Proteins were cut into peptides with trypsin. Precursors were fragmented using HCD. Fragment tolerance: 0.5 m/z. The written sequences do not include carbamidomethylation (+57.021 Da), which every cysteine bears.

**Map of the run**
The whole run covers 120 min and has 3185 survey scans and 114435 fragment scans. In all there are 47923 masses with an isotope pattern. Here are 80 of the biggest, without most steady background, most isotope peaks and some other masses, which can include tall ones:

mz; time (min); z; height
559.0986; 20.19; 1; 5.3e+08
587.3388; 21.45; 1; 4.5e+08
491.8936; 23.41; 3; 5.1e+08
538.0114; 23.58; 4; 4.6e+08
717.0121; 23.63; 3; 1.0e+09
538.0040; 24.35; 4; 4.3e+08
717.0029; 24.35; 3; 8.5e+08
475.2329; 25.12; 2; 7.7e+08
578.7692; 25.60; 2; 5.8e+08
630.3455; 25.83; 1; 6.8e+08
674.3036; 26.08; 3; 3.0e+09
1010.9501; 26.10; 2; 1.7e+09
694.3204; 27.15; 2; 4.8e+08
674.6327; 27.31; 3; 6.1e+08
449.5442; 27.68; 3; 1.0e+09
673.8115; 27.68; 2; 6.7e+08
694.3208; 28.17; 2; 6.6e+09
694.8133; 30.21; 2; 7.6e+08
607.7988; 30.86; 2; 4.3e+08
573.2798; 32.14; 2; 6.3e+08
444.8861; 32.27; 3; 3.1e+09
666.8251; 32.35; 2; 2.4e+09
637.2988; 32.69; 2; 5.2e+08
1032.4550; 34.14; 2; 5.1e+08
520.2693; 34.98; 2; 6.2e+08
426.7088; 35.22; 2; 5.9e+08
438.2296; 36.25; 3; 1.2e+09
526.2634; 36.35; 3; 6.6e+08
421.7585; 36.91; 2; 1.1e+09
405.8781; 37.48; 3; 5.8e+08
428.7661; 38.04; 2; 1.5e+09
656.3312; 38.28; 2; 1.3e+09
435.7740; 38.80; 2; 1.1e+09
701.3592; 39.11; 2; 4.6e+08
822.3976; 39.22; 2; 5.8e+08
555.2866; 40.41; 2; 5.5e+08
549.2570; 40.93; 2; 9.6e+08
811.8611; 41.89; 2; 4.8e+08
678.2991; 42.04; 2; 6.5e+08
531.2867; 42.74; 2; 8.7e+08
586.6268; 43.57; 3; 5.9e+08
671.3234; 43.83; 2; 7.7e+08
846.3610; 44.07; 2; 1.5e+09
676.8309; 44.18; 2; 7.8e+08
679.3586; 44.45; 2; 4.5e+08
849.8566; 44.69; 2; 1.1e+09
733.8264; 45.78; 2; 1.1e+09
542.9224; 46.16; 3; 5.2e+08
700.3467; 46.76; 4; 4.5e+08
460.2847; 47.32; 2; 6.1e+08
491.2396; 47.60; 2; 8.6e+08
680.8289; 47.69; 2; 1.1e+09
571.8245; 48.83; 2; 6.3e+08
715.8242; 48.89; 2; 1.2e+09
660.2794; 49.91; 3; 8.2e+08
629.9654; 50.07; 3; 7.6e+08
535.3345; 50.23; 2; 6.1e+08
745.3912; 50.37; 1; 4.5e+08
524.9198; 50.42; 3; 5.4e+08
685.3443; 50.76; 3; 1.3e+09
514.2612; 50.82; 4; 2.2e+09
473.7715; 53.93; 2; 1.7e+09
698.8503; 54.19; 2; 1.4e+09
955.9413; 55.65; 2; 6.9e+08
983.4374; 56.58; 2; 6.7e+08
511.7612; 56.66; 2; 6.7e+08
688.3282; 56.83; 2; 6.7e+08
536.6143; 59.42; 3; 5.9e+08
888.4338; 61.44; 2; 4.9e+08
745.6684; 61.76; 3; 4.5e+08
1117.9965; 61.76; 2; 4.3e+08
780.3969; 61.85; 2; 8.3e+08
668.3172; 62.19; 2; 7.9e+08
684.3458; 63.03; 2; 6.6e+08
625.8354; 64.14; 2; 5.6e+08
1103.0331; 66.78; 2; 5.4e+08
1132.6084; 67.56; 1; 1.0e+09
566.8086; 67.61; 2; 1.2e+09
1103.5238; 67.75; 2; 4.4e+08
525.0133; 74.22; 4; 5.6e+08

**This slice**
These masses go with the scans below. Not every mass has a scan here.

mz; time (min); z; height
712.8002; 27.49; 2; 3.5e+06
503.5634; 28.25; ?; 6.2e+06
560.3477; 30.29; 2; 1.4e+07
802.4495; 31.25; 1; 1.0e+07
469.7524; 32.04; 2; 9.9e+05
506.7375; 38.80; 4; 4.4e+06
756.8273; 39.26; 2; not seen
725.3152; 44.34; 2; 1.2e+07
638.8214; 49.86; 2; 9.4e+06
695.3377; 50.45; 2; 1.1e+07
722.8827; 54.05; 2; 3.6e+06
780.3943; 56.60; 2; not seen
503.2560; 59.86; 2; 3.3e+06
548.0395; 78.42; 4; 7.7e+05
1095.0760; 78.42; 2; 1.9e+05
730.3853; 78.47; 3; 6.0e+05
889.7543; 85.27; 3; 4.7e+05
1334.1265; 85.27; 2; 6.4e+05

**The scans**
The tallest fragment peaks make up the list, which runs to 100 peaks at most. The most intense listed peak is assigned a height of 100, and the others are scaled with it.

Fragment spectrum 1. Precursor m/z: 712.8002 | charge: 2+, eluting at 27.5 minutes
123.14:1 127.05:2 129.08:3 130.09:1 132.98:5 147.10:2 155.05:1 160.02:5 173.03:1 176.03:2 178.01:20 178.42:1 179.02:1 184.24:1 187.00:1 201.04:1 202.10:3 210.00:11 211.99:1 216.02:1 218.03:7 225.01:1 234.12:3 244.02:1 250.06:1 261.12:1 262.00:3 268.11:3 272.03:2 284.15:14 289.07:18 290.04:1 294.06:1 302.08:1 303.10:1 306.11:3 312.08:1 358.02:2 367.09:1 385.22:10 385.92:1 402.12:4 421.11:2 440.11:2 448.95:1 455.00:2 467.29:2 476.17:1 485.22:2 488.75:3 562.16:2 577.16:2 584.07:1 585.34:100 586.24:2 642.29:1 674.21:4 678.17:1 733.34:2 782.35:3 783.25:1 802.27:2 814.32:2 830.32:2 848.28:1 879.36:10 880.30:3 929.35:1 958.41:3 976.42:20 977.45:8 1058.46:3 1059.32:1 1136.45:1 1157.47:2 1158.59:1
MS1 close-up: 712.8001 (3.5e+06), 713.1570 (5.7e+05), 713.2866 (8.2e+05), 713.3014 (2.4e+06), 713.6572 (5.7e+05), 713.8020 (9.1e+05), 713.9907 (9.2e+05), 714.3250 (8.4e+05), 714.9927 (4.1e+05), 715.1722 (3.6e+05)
Fragment matches:
- 147.10: y1
- 782.35: y8
- 879.36: y9
- 976.42: y10
- 488.75: y10(2+)
- 218.03: b2
- 289.07: b3
- 129.08: y1-H2O
- 958.41: y10-H2O
- 272.03: b3-NH3
- 132.98: a1
- 783.25: y8 13C
- 880.30: y9 13C
- 977.45: y10 13C
Ranking:
1. CGACPPGYSGDGVK [0.99]

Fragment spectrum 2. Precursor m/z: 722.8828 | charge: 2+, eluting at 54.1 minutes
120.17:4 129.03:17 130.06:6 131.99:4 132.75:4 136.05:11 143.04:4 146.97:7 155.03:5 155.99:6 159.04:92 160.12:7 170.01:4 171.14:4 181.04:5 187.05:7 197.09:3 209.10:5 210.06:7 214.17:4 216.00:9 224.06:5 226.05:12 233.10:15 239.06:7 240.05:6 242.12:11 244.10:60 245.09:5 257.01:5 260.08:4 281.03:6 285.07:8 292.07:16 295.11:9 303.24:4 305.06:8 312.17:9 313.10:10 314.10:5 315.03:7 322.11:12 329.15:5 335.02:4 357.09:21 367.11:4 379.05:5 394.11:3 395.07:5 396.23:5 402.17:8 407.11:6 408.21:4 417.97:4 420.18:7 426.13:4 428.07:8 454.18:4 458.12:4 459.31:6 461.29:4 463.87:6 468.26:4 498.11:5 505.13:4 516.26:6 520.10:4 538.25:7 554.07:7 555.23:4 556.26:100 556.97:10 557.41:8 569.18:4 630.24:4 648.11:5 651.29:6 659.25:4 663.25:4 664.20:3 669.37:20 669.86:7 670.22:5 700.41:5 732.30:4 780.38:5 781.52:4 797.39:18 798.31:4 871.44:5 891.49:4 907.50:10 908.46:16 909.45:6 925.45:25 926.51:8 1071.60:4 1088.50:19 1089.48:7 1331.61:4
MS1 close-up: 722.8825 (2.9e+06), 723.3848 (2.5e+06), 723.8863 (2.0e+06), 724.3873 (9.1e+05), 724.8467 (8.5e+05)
Fragment matches:
- 146.97: y1
- 244.10: y2
- 402.17: y4
- 459.31: y5
- 556.26: y6
- 669.37: y7
- 797.39: y8
- 925.45: y9
- 187.05: b2
- 129.03: y1-H2O
- 226.05: y2-H2O
- 538.25: y6-H2O
- 651.29: y7-H2O
- 780.38: y8-NH3
- 907.50: y9-H2O
- 908.46: y9-NH3
- 630.24: b5-H2O
- 871.44: b7-H2O
- 120.17: immonium F
- 798.31: y8 13C
- 909.45: y9-NH3 13C
- 926.51: y9 13C
Ranking:
1. VSWFQQLPGSAPK [0.99]

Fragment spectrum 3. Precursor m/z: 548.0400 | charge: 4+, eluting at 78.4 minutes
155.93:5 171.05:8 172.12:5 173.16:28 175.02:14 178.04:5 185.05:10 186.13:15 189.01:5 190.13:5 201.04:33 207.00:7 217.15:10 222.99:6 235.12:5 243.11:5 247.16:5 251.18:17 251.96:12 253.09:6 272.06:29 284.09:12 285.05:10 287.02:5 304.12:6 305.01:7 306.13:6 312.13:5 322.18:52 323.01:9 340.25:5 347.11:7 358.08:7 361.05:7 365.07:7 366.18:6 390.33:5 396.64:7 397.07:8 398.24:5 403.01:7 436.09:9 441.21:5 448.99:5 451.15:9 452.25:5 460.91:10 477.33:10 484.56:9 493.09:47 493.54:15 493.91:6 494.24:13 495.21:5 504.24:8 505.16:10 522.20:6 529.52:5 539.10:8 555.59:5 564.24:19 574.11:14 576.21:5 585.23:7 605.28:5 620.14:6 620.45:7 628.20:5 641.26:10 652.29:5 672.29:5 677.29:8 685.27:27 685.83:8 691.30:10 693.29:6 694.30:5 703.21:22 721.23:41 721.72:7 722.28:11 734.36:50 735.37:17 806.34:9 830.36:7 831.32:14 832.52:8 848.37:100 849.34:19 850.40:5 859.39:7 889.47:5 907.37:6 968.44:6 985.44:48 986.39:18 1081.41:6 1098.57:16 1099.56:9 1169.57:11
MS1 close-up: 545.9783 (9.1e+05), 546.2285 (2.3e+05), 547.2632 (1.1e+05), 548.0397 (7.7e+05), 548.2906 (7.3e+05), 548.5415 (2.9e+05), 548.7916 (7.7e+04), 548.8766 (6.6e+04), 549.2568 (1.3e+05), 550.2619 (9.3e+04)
Fragment matches:
- 175.02: y1
- 322.18: y2
- 451.15: y3
- 564.24: y4
- 677.29: y5
- 734.36: y6
- 848.37: y7
- 985.44: y8
- 493.09: y8(2+)
- 1098.57: y9
- 1169.57: y10
- 585.23: y10(2+)
- 685.27: y12(2+)
- 574.11: b6
- 721.23: b7
- 361.05: b7(2+)
- 907.37: b9
- 505.16: b15(3+)
- 304.12: y2-H2O
- 830.36: y7-H2O
- 831.32: y7-NH3
- 968.44: y8-NH3
- 703.21: b7-H2O
- 189.01: a2
- 735.37: y6 13C
- 832.52: y7-NH3 13C
- 849.34: y7 13C
- 986.39: y8 13C
- 1099.56: y9 13C
Ranking:
1. TDGKGDFVSLALHNGLLEFR [0.99]

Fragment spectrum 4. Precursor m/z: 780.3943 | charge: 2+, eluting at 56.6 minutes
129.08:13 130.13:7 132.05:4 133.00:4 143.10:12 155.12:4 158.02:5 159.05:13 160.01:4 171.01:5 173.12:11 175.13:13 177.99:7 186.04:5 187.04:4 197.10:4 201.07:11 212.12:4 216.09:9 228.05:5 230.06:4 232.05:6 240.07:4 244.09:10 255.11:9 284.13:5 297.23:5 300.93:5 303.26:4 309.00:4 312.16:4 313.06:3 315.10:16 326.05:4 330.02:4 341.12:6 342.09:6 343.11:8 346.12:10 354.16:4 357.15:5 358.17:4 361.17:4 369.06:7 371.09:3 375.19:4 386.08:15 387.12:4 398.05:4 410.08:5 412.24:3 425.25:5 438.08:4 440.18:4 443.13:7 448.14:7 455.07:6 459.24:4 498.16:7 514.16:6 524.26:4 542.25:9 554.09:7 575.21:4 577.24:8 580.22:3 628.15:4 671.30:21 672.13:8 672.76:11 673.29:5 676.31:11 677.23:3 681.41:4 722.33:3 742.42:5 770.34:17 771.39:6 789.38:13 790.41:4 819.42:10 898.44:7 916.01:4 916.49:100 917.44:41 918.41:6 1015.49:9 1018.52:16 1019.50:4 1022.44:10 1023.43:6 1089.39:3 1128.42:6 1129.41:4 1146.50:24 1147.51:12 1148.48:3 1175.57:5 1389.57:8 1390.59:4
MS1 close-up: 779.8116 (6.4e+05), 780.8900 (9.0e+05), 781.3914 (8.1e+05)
Fragment matches:
- 175.13: y1
- 361.17: y3
- 448.14: y4
- 577.24: y5
- 676.31: y6
- 789.38: y7
- 917.44: y8
- 459.24: y8(2+)
- 1018.52: y9
- 1146.50: y11
- 1389.57: y13
- 171.01: b2
- 228.05: b3
- 542.25: b6
- 343.11: y3-H2O
- 524.26: b6-H2O
- 143.10: a2
- 443.13: a5
- 514.16: a6
- 159.05: immonium W
- 677.23: y6 13C
- 790.41: y7 13C
- 918.41: y8 13C
- 1019.50: y9 13C
- 1147.51: y11 13C
- 1390.59: y13 13C
Ranking:
1. AVGWGATQLVESADR [0.99]

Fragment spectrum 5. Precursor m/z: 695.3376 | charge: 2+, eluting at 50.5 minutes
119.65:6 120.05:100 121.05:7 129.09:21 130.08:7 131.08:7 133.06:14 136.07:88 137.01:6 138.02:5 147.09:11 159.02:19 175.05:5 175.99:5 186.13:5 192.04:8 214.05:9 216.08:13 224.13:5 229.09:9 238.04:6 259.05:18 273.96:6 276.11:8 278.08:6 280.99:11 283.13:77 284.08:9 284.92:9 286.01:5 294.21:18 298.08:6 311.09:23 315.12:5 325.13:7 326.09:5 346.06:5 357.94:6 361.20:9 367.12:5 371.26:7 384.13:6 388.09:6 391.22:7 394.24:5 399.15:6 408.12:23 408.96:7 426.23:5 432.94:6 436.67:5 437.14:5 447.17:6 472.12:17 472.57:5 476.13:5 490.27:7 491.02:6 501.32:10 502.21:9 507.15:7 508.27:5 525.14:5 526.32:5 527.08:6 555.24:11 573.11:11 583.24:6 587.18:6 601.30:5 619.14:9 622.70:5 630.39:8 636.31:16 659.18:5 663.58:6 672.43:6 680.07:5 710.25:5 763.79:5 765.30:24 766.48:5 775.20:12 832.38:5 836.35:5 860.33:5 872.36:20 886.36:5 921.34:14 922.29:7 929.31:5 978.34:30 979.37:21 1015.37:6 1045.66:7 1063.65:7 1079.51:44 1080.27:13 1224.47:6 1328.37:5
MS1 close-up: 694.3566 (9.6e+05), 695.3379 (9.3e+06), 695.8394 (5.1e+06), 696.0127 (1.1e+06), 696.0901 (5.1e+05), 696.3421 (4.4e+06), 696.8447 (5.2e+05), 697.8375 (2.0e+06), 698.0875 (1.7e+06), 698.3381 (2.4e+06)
Fragment matches:
- 147.09: y1
- 294.21: y2
- 408.12: y3
- 507.15: y4
- 636.31: y5
- 765.30: y6
- 921.34: y8
- 978.34: y9
- 1079.51: y10
- 311.09: b2
- 129.09: y1-H2O
- 276.11: y2-H2O
- 391.22: y3-NH3
- 1224.47: y11-H2O
- 394.24: b3-H2O
- 283.13: a2
- 384.13: a3
- 136.07: immonium Y
- 408.96: y3 13C
- 766.48: y6 13C
- 922.29: y8 13C
- 979.37: y9 13C
Ranking:
1. FYTGGVEEVNFK [0.99]

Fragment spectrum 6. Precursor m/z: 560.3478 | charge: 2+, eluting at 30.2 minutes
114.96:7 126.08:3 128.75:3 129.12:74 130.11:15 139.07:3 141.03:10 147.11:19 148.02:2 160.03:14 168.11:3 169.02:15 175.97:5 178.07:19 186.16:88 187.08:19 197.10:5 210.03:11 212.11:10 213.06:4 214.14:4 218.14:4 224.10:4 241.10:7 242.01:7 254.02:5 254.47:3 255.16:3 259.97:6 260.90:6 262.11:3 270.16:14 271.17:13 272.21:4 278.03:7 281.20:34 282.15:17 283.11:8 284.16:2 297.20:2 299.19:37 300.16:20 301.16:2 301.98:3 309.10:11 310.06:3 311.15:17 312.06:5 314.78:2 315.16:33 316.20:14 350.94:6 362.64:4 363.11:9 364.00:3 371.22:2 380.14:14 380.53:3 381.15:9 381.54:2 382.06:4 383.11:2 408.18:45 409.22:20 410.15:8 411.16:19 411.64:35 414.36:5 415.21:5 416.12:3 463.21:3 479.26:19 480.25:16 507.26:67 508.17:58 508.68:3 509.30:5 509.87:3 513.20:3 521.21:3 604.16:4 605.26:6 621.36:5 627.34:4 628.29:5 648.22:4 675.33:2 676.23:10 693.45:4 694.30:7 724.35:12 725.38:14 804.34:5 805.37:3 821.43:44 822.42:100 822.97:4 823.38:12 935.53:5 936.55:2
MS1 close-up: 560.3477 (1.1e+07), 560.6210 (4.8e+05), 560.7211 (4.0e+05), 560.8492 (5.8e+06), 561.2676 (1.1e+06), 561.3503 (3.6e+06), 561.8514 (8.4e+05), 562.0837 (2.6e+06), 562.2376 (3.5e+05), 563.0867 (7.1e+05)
Fragment matches:
- 147.11: y1
- 218.14: y2
- 315.16: y3
- 414.36: y4
- 627.34: y6
- 724.35: y7
- 821.43: y8
- 411.64: y8(2+)
- 186.16: b2
- 299.19: b3
- 129.12: y1-H2O
- 297.20: y3-H2O
- 168.11: b2-H2O
- 169.02: b2-NH3
- 281.20: b3-H2O
Ranking:
1. GKIPPNVVPAK [0.99]

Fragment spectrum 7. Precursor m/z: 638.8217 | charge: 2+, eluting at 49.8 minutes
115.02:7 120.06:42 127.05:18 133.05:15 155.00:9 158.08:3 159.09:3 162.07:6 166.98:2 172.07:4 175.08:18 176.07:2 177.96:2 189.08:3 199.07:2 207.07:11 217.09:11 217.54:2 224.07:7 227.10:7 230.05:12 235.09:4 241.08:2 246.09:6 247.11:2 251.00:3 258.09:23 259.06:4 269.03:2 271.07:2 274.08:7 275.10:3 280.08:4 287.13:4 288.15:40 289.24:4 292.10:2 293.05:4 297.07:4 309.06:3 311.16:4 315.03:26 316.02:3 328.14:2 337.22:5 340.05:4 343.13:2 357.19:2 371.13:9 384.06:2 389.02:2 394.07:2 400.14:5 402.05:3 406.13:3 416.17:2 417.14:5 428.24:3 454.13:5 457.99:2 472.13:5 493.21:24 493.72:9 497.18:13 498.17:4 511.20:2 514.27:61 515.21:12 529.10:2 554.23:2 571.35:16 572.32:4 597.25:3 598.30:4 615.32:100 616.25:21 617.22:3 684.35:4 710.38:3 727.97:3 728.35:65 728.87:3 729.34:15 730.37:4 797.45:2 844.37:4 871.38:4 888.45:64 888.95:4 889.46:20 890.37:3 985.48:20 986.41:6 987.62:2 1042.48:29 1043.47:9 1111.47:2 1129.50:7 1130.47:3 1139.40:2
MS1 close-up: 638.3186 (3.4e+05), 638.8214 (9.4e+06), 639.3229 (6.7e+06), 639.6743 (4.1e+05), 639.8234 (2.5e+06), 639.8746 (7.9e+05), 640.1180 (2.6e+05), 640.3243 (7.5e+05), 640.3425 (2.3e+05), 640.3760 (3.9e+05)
Fragment matches:
- 175.08: y1
- 288.15: y2
- 417.14: y3
- 514.27: y4
- 615.32: y5
- 728.35: y6
- 888.45: y7
- 985.48: y8
- 493.21: y8(2+)
- 1042.48: y9
- 1129.50: y10
- 235.09: b2
- 292.10: b3
- 158.08: y1-NH3
- 400.14: y3-NH3
- 497.18: y4-NH3
- 597.25: y5-H2O
- 598.30: y5-NH3
- 710.38: y6-H2O
- 871.38: y7-NH3
- 1111.47: y10-H2O
- 217.09: b2-H2O
- 274.08: b3-H2O
- 371.13: b4-H2O
- 207.07: a2
- 498.17: y4-NH3 13C
- 515.21: y4 13C
- 616.25: y5 13C
- 986.41: y8 13C
- 1043.47: y9 13C
- 1130.47: y10 13C
Ranking:
1. FSGPCITPEIR [0.99]

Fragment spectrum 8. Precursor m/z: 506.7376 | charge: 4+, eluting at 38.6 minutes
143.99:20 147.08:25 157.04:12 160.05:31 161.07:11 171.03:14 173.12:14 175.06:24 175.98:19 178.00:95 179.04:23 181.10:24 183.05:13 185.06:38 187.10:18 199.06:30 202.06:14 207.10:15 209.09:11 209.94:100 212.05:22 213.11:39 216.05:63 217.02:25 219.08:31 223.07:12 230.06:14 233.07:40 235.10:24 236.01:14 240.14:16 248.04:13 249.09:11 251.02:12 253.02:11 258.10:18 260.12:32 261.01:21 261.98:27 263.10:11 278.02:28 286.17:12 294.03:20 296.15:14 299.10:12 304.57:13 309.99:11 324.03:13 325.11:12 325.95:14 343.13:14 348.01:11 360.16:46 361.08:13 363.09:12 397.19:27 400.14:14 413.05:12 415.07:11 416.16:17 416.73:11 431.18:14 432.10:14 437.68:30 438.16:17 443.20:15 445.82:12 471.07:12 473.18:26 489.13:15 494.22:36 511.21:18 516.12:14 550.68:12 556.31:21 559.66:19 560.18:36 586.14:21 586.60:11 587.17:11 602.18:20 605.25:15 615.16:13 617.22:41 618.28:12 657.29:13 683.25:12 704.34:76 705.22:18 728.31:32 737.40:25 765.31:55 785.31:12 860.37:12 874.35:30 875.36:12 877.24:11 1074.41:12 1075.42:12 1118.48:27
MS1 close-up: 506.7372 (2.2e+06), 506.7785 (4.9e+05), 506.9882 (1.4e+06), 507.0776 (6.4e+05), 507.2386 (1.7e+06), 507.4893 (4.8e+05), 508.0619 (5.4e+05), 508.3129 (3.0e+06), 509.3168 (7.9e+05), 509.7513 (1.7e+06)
Fragment matches:
- 147.08: y1
- 260.12: y2
- 397.19: y3
- 494.22: y4
- 737.40: y6
- 874.35: y7
- 437.68: y7(2+)
- 511.21: y8(2+)
- 1118.48: y9
- 560.18: y9(2+)
- 683.25: y11(2+)
- 216.05: b2
- 431.18: b4
- 605.25: y5-NH3
- 299.10: b3-H2O
- 199.06: y3(2+) or b2-NH3
- 875.36: y7 13C
Ranking:
1. SQTNLDSCPFHDQPHLK [0.99]

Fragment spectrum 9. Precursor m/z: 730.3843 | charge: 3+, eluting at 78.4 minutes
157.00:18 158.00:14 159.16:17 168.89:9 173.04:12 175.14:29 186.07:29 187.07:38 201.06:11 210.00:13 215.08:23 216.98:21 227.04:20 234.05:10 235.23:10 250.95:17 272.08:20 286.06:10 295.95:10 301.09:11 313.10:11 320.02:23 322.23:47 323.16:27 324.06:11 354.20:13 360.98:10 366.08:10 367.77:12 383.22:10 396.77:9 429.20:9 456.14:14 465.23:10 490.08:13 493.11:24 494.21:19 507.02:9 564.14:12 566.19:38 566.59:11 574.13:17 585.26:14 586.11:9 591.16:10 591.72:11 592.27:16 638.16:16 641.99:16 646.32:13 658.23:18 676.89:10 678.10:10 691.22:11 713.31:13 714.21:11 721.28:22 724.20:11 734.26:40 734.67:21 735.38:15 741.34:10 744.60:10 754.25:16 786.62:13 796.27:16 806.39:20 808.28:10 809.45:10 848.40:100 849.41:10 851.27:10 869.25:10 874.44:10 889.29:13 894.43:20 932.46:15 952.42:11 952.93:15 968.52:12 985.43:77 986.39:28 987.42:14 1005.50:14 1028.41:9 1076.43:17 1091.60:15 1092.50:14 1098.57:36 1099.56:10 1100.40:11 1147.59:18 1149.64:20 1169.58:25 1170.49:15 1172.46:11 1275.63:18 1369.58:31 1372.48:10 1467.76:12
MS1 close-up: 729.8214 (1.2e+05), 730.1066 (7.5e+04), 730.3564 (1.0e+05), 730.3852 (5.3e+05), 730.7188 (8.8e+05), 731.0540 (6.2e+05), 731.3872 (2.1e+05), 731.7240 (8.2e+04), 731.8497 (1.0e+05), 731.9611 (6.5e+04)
Same neutral mass as scan 3, in a different charge state and at about the same time. Recurring here: scan 3's y2, y4, y6, y7, y8, y9, y10 and y10(2+).
Fragment matches:
- 175.14: y1
- 322.23: y2
- 564.14: y4
- 734.26: y6
- 367.77: y6(2+)
- 848.40: y7
- 985.43: y8
- 1098.57: y9
- 1169.58: y10
- 585.26: y10(2+)
- 641.99: y11(2+)
- 1369.58: y12
- 894.43: y16(2+)
- 216.98: b2
- 574.13: b6
- 721.28: b7
- 849.41: y7 13C
- 986.39: y8 13C
- 1099.56: y9 13C
- 1170.49: y10 13C
Ranking:
1. TDGKGDFVSLALHNGLLEFR [0.99]

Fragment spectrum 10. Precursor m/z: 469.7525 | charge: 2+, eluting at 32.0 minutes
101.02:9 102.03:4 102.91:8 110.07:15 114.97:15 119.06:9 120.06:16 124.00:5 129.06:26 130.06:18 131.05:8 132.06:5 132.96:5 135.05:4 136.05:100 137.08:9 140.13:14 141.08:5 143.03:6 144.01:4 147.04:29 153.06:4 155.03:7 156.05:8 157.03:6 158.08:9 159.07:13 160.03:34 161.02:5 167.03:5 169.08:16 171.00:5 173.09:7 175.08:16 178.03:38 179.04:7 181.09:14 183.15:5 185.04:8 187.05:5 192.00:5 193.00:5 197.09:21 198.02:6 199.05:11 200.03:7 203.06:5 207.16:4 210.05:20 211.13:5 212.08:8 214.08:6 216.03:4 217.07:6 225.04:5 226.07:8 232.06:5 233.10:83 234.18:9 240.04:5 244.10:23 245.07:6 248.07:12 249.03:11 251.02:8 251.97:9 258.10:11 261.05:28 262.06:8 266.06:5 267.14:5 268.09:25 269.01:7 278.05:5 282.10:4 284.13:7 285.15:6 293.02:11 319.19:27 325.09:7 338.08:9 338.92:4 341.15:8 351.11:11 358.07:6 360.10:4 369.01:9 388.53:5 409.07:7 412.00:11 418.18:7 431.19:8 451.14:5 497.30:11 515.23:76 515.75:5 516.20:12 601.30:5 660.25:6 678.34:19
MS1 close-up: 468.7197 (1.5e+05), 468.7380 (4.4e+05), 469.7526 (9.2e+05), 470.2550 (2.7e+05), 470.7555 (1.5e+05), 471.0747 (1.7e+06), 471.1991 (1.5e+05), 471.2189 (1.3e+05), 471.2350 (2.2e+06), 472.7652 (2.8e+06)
Fragment matches:
- 147.04: y1
- 248.07: y2
- 319.19: y3
- 418.18: y4
- 515.23: y5
- 258.10: y5(2+)
- 678.34: y6
- 261.05: b2
- 129.06: y1-H2O
- 233.10: a2
Ranking:
1. YPYPVATK [0.99]

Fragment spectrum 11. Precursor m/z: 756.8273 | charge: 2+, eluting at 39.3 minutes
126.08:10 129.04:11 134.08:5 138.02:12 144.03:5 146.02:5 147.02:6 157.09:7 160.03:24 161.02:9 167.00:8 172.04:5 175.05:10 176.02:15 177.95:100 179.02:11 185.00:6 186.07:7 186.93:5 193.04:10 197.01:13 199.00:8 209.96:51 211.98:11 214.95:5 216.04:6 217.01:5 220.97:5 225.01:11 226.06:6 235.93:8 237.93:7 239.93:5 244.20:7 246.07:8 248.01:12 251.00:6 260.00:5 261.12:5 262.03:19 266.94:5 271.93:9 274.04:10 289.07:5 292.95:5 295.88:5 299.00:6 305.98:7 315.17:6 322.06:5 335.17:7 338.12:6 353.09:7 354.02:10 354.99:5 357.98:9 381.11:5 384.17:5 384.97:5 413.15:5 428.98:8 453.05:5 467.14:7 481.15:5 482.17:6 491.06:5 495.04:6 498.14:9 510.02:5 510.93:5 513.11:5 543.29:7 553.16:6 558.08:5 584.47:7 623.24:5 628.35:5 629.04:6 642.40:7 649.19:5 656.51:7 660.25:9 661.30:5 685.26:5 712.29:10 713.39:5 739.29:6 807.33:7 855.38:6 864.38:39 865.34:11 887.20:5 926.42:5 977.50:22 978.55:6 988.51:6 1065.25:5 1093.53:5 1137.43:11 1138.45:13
Fragment matches:
- 175.05: y1
- 322.06: y2
- 660.25: y6
- 807.33: y7
- 864.38: y8
- 977.50: y9
- 1137.43: y10
- 248.01: b2
- 649.19: b5
- 157.09: y1-H2O
- 498.14: y4-H2O
- 357.98: b3-H2O
- 661.30: y6 13C
- 865.34: y8 13C
- 978.55: y9 13C
Ranking:
1. SCQCLGFGSGHFR [0.90]

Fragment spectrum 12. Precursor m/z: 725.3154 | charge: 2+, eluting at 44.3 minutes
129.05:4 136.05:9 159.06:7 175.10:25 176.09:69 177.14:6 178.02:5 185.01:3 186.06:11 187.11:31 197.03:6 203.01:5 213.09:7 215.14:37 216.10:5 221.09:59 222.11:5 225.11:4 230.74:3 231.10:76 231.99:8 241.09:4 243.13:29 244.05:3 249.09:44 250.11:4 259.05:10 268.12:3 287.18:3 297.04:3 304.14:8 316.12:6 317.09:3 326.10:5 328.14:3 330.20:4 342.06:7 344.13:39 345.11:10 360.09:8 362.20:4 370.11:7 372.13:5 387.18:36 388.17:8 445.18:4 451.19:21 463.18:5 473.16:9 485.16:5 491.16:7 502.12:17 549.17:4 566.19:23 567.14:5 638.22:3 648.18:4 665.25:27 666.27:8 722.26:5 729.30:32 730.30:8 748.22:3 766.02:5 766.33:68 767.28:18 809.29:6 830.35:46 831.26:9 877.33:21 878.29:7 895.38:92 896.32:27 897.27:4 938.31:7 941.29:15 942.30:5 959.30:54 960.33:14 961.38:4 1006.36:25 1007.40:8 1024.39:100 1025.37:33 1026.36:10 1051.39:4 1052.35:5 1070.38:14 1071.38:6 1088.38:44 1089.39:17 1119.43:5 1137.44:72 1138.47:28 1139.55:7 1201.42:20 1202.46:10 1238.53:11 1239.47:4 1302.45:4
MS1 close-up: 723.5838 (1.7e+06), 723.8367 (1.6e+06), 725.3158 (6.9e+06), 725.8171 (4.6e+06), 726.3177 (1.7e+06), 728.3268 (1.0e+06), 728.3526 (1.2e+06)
Fragment matches:
- 175.10: y1
- 304.14: y2
- 451.19: y3
- 566.19: y4
- 729.30: y5
- 830.35: y6
- 959.30: y7
- 1088.38: y8
- 1201.42: y9
- 1302.45: y10
- 249.09: b2
- 362.20: b3
- 491.16: b4
- 287.18: y2-NH3
- 549.17: y4-NH3
- 941.29: y7-H2O
- 1070.38: y8-H2O
- 231.10: b2-H2O
- 344.13: b3-H2O
- 473.16: b4-H2O
- 221.09: a2
- 463.18: a4
- 136.05: immonium Y
- 567.14: y4 13C
- 730.30: y5 13C
- 831.26: y6 13C
- 960.33: y7 13C
- 1089.39: y8 13C
- 1202.46: y9 13C
Ranking:
1. FTLEETYDM(ox)ER [0.99]

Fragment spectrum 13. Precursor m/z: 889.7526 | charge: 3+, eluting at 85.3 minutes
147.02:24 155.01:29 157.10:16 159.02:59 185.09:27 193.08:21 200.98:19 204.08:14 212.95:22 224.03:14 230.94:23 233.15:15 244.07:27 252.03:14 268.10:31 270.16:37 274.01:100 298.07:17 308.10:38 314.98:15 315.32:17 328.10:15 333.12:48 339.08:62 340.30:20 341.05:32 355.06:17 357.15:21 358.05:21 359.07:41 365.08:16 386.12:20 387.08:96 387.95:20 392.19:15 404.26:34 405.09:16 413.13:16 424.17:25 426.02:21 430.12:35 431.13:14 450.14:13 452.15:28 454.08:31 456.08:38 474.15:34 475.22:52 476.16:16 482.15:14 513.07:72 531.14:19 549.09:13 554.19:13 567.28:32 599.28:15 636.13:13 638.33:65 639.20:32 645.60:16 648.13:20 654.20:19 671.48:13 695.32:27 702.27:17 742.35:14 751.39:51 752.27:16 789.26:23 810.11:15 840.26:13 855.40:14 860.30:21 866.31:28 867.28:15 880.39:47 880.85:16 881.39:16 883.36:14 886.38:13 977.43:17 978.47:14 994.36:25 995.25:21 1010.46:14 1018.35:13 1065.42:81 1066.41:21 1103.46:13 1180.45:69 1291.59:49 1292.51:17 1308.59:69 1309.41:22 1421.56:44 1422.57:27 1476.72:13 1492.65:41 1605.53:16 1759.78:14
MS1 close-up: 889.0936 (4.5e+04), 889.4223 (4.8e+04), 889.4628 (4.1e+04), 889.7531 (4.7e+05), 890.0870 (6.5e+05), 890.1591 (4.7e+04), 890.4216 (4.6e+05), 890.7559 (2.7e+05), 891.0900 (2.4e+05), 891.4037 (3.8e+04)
Fragment matches:
- 147.02: y1
- 333.12: y3
- 404.26: y4
- 475.22: y5
- 638.33: y6
- 751.39: y7
- 866.31: y8
- 994.36: y9
- 1065.42: y10
- 1180.45: y11
- 1308.59: y12
- 1421.56: y13
- 1492.65: y14
- 1759.78: y17
- 880.39: y17(2+)
- 159.02: b1
- 274.01: b2
- 387.08: b3
- 474.15: b4
- 531.14: b5
- 386.12: y4-H2O
- 456.08: b4-H2O
- 671.48: b13-H2O(2+)
- 359.07: a3
- 387.95: b3 13C
- 476.16: y5 13C
- 639.20: y6 13C
- 752.27: y7 13C
- 867.28: y8 13C
- 1066.41: y10 13C
- 1309.41: y12 13C
- 1422.57: y13 13C
Ranking:
1. (carb)-DDLSGYVDPGLALQDAQDLYAAGEK [0.90]

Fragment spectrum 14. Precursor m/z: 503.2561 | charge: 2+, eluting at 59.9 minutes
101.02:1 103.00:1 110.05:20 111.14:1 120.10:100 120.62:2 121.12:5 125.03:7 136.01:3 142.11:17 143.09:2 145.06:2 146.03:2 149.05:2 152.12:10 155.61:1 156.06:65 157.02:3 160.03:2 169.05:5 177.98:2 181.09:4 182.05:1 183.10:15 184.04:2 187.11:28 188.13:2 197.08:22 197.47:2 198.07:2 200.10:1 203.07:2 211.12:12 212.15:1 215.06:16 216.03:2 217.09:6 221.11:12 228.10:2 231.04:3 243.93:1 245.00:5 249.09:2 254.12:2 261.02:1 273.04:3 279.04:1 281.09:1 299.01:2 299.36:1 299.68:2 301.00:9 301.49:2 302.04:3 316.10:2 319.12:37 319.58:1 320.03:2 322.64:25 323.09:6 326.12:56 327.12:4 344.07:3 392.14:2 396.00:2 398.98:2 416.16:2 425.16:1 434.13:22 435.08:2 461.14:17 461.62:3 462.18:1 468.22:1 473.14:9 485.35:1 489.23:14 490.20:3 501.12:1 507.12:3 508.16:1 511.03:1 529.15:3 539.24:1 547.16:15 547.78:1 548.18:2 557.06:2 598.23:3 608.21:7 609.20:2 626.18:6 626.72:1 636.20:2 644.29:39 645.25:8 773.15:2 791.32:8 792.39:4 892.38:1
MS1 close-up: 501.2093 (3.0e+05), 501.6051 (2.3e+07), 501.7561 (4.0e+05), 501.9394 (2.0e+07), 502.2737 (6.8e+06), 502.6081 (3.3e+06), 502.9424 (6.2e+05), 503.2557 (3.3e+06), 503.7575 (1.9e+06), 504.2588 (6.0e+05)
Fragment matches:
- 156.06: y1
- 319.12: y2
- 434.13: y3
- 547.16: y4
- 644.29: y5
- 322.64: y5(2+)
- 791.32: y6
- 215.06: b2
- 416.16: y3-H2O
- 529.15: y4-H2O
- 626.18: y5-H2O
- 197.08: b2-H2O
- 344.07: b3-H2O
- 187.11: a2
- 110.05: immonium H
- 120.10: immonium F
- 136.01: immonium Y
- 435.08: y3 13C
- 645.25: y5 13C
- 792.39: y6 13C
Ranking:
1. LTFPLDYH [0.99]

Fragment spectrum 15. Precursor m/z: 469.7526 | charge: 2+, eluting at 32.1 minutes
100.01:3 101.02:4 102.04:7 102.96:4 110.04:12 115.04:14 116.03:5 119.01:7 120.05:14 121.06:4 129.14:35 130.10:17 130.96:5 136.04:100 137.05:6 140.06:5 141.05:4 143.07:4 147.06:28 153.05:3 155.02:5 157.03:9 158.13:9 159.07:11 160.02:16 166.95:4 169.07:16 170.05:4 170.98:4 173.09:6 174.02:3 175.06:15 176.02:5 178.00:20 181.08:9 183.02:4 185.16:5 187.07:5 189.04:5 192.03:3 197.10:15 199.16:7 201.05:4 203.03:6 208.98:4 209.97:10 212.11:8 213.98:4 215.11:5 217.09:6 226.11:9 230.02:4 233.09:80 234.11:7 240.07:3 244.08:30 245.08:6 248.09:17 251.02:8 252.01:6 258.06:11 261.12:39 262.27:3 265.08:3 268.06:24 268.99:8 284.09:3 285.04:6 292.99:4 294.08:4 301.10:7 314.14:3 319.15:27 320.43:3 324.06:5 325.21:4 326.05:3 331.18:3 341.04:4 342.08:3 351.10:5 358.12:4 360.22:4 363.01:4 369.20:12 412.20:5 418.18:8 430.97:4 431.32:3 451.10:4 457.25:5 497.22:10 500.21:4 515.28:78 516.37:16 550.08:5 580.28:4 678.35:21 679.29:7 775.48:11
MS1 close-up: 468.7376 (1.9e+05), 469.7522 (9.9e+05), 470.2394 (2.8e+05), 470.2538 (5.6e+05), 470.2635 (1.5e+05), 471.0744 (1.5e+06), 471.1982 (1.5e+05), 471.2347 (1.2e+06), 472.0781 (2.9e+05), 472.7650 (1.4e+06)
The same precursor as scan 10 and at about the same time. Shared peaks include scan 10's b2, y1, y2, y3, y4, y5, y5(2+) and y6.
Fragment matches:
- 147.06: y1
- 248.09: y2
- 319.15: y3
- 418.18: y4
- 515.28: y5
- 258.06: y5(2+)
- 678.35: y6
- 775.48: y7
- 261.12: b2
- 129.14: y1-H2O
- 244.08: b2-NH3
- 233.09: a2
- 516.37: y5 13C
- 679.29: y6 13C
Ranking:
1. YPYPVATK [0.99]

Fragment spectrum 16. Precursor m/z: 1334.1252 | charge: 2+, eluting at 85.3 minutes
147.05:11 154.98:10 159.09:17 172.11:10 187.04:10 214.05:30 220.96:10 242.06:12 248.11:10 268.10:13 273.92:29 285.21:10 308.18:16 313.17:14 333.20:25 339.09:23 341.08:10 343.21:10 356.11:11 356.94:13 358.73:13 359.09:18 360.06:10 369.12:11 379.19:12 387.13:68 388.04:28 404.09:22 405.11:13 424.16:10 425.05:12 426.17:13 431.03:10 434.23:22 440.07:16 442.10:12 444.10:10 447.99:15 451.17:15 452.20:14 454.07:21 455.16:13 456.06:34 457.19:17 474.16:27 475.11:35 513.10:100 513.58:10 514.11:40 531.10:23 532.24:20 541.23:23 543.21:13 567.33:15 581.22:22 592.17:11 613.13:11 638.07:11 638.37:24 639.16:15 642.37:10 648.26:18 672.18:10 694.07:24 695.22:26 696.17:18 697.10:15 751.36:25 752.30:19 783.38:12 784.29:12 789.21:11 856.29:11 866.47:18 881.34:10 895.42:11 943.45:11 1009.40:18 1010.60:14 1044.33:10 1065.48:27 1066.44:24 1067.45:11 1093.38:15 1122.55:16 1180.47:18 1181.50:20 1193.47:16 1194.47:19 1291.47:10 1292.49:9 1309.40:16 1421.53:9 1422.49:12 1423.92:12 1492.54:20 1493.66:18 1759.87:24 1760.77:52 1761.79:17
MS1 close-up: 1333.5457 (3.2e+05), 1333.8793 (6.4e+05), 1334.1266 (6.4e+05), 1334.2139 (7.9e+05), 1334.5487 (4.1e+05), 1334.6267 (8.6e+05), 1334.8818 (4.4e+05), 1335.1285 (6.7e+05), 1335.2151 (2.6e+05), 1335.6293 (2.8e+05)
Same neutral mass as scan 13, at another charge and at about the same time. The peaks in common include scan 13's y6, y7, y8, y10, y11, y13, y14 and y17.
Fragment matches:
- 147.05: y1
- 333.20: y3
- 404.09: y4
- 475.11: y5
- 638.37: y6
- 751.36: y7
- 866.47: y8
- 1065.48: y10
- 1180.47: y11
- 1421.53: y13
- 1492.54: y14
- 1759.87: y17
- 159.09: b1
- 273.92: b2
- 387.13: b3
- 474.16: b4
- 531.10: b5
- 694.07: b6
- 369.12: b3-H2O
- 456.06: b4-H2O
- 513.10: b5-H2O
- 1044.33: b10-H2O
- 359.09: a3
- 1493.66: y14 13C
Ranking:
1. (carb)-DDLSGYVDPGLALQDAQDLYAAGEK [0.90]

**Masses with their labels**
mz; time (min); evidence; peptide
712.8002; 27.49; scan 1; CGACPPGYSGDGVK
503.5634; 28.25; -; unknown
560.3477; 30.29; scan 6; GKIPPNVVPAK
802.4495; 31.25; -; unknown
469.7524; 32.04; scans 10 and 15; YPYPVATK
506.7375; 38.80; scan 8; SQTNLDSCPFHDQPHLK
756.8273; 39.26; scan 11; SCQCLGFGSGHFR
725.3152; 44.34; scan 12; FTLEETYDM(ox)ER
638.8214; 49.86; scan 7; FSGPCITPEIR
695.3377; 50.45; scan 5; FYTGGVEEVNFK
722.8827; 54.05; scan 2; VSWFQQLPGSAPK
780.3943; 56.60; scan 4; AVGWGATQLVESADR
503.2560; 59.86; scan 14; LTFPLDYH
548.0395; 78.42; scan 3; TDGKGDFVSLALHNGLLEFR
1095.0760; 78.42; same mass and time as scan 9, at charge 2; TDGKGDFVSLALHNGLLEFR
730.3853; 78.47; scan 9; TDGKGDFVSLALHNGLLEFR
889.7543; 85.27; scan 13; (carb)-DDLSGYVDPGLALQDAQDLYAAGEK
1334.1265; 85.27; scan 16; (carb)-DDLSGYVDPGLALQDAQDLYAAGEK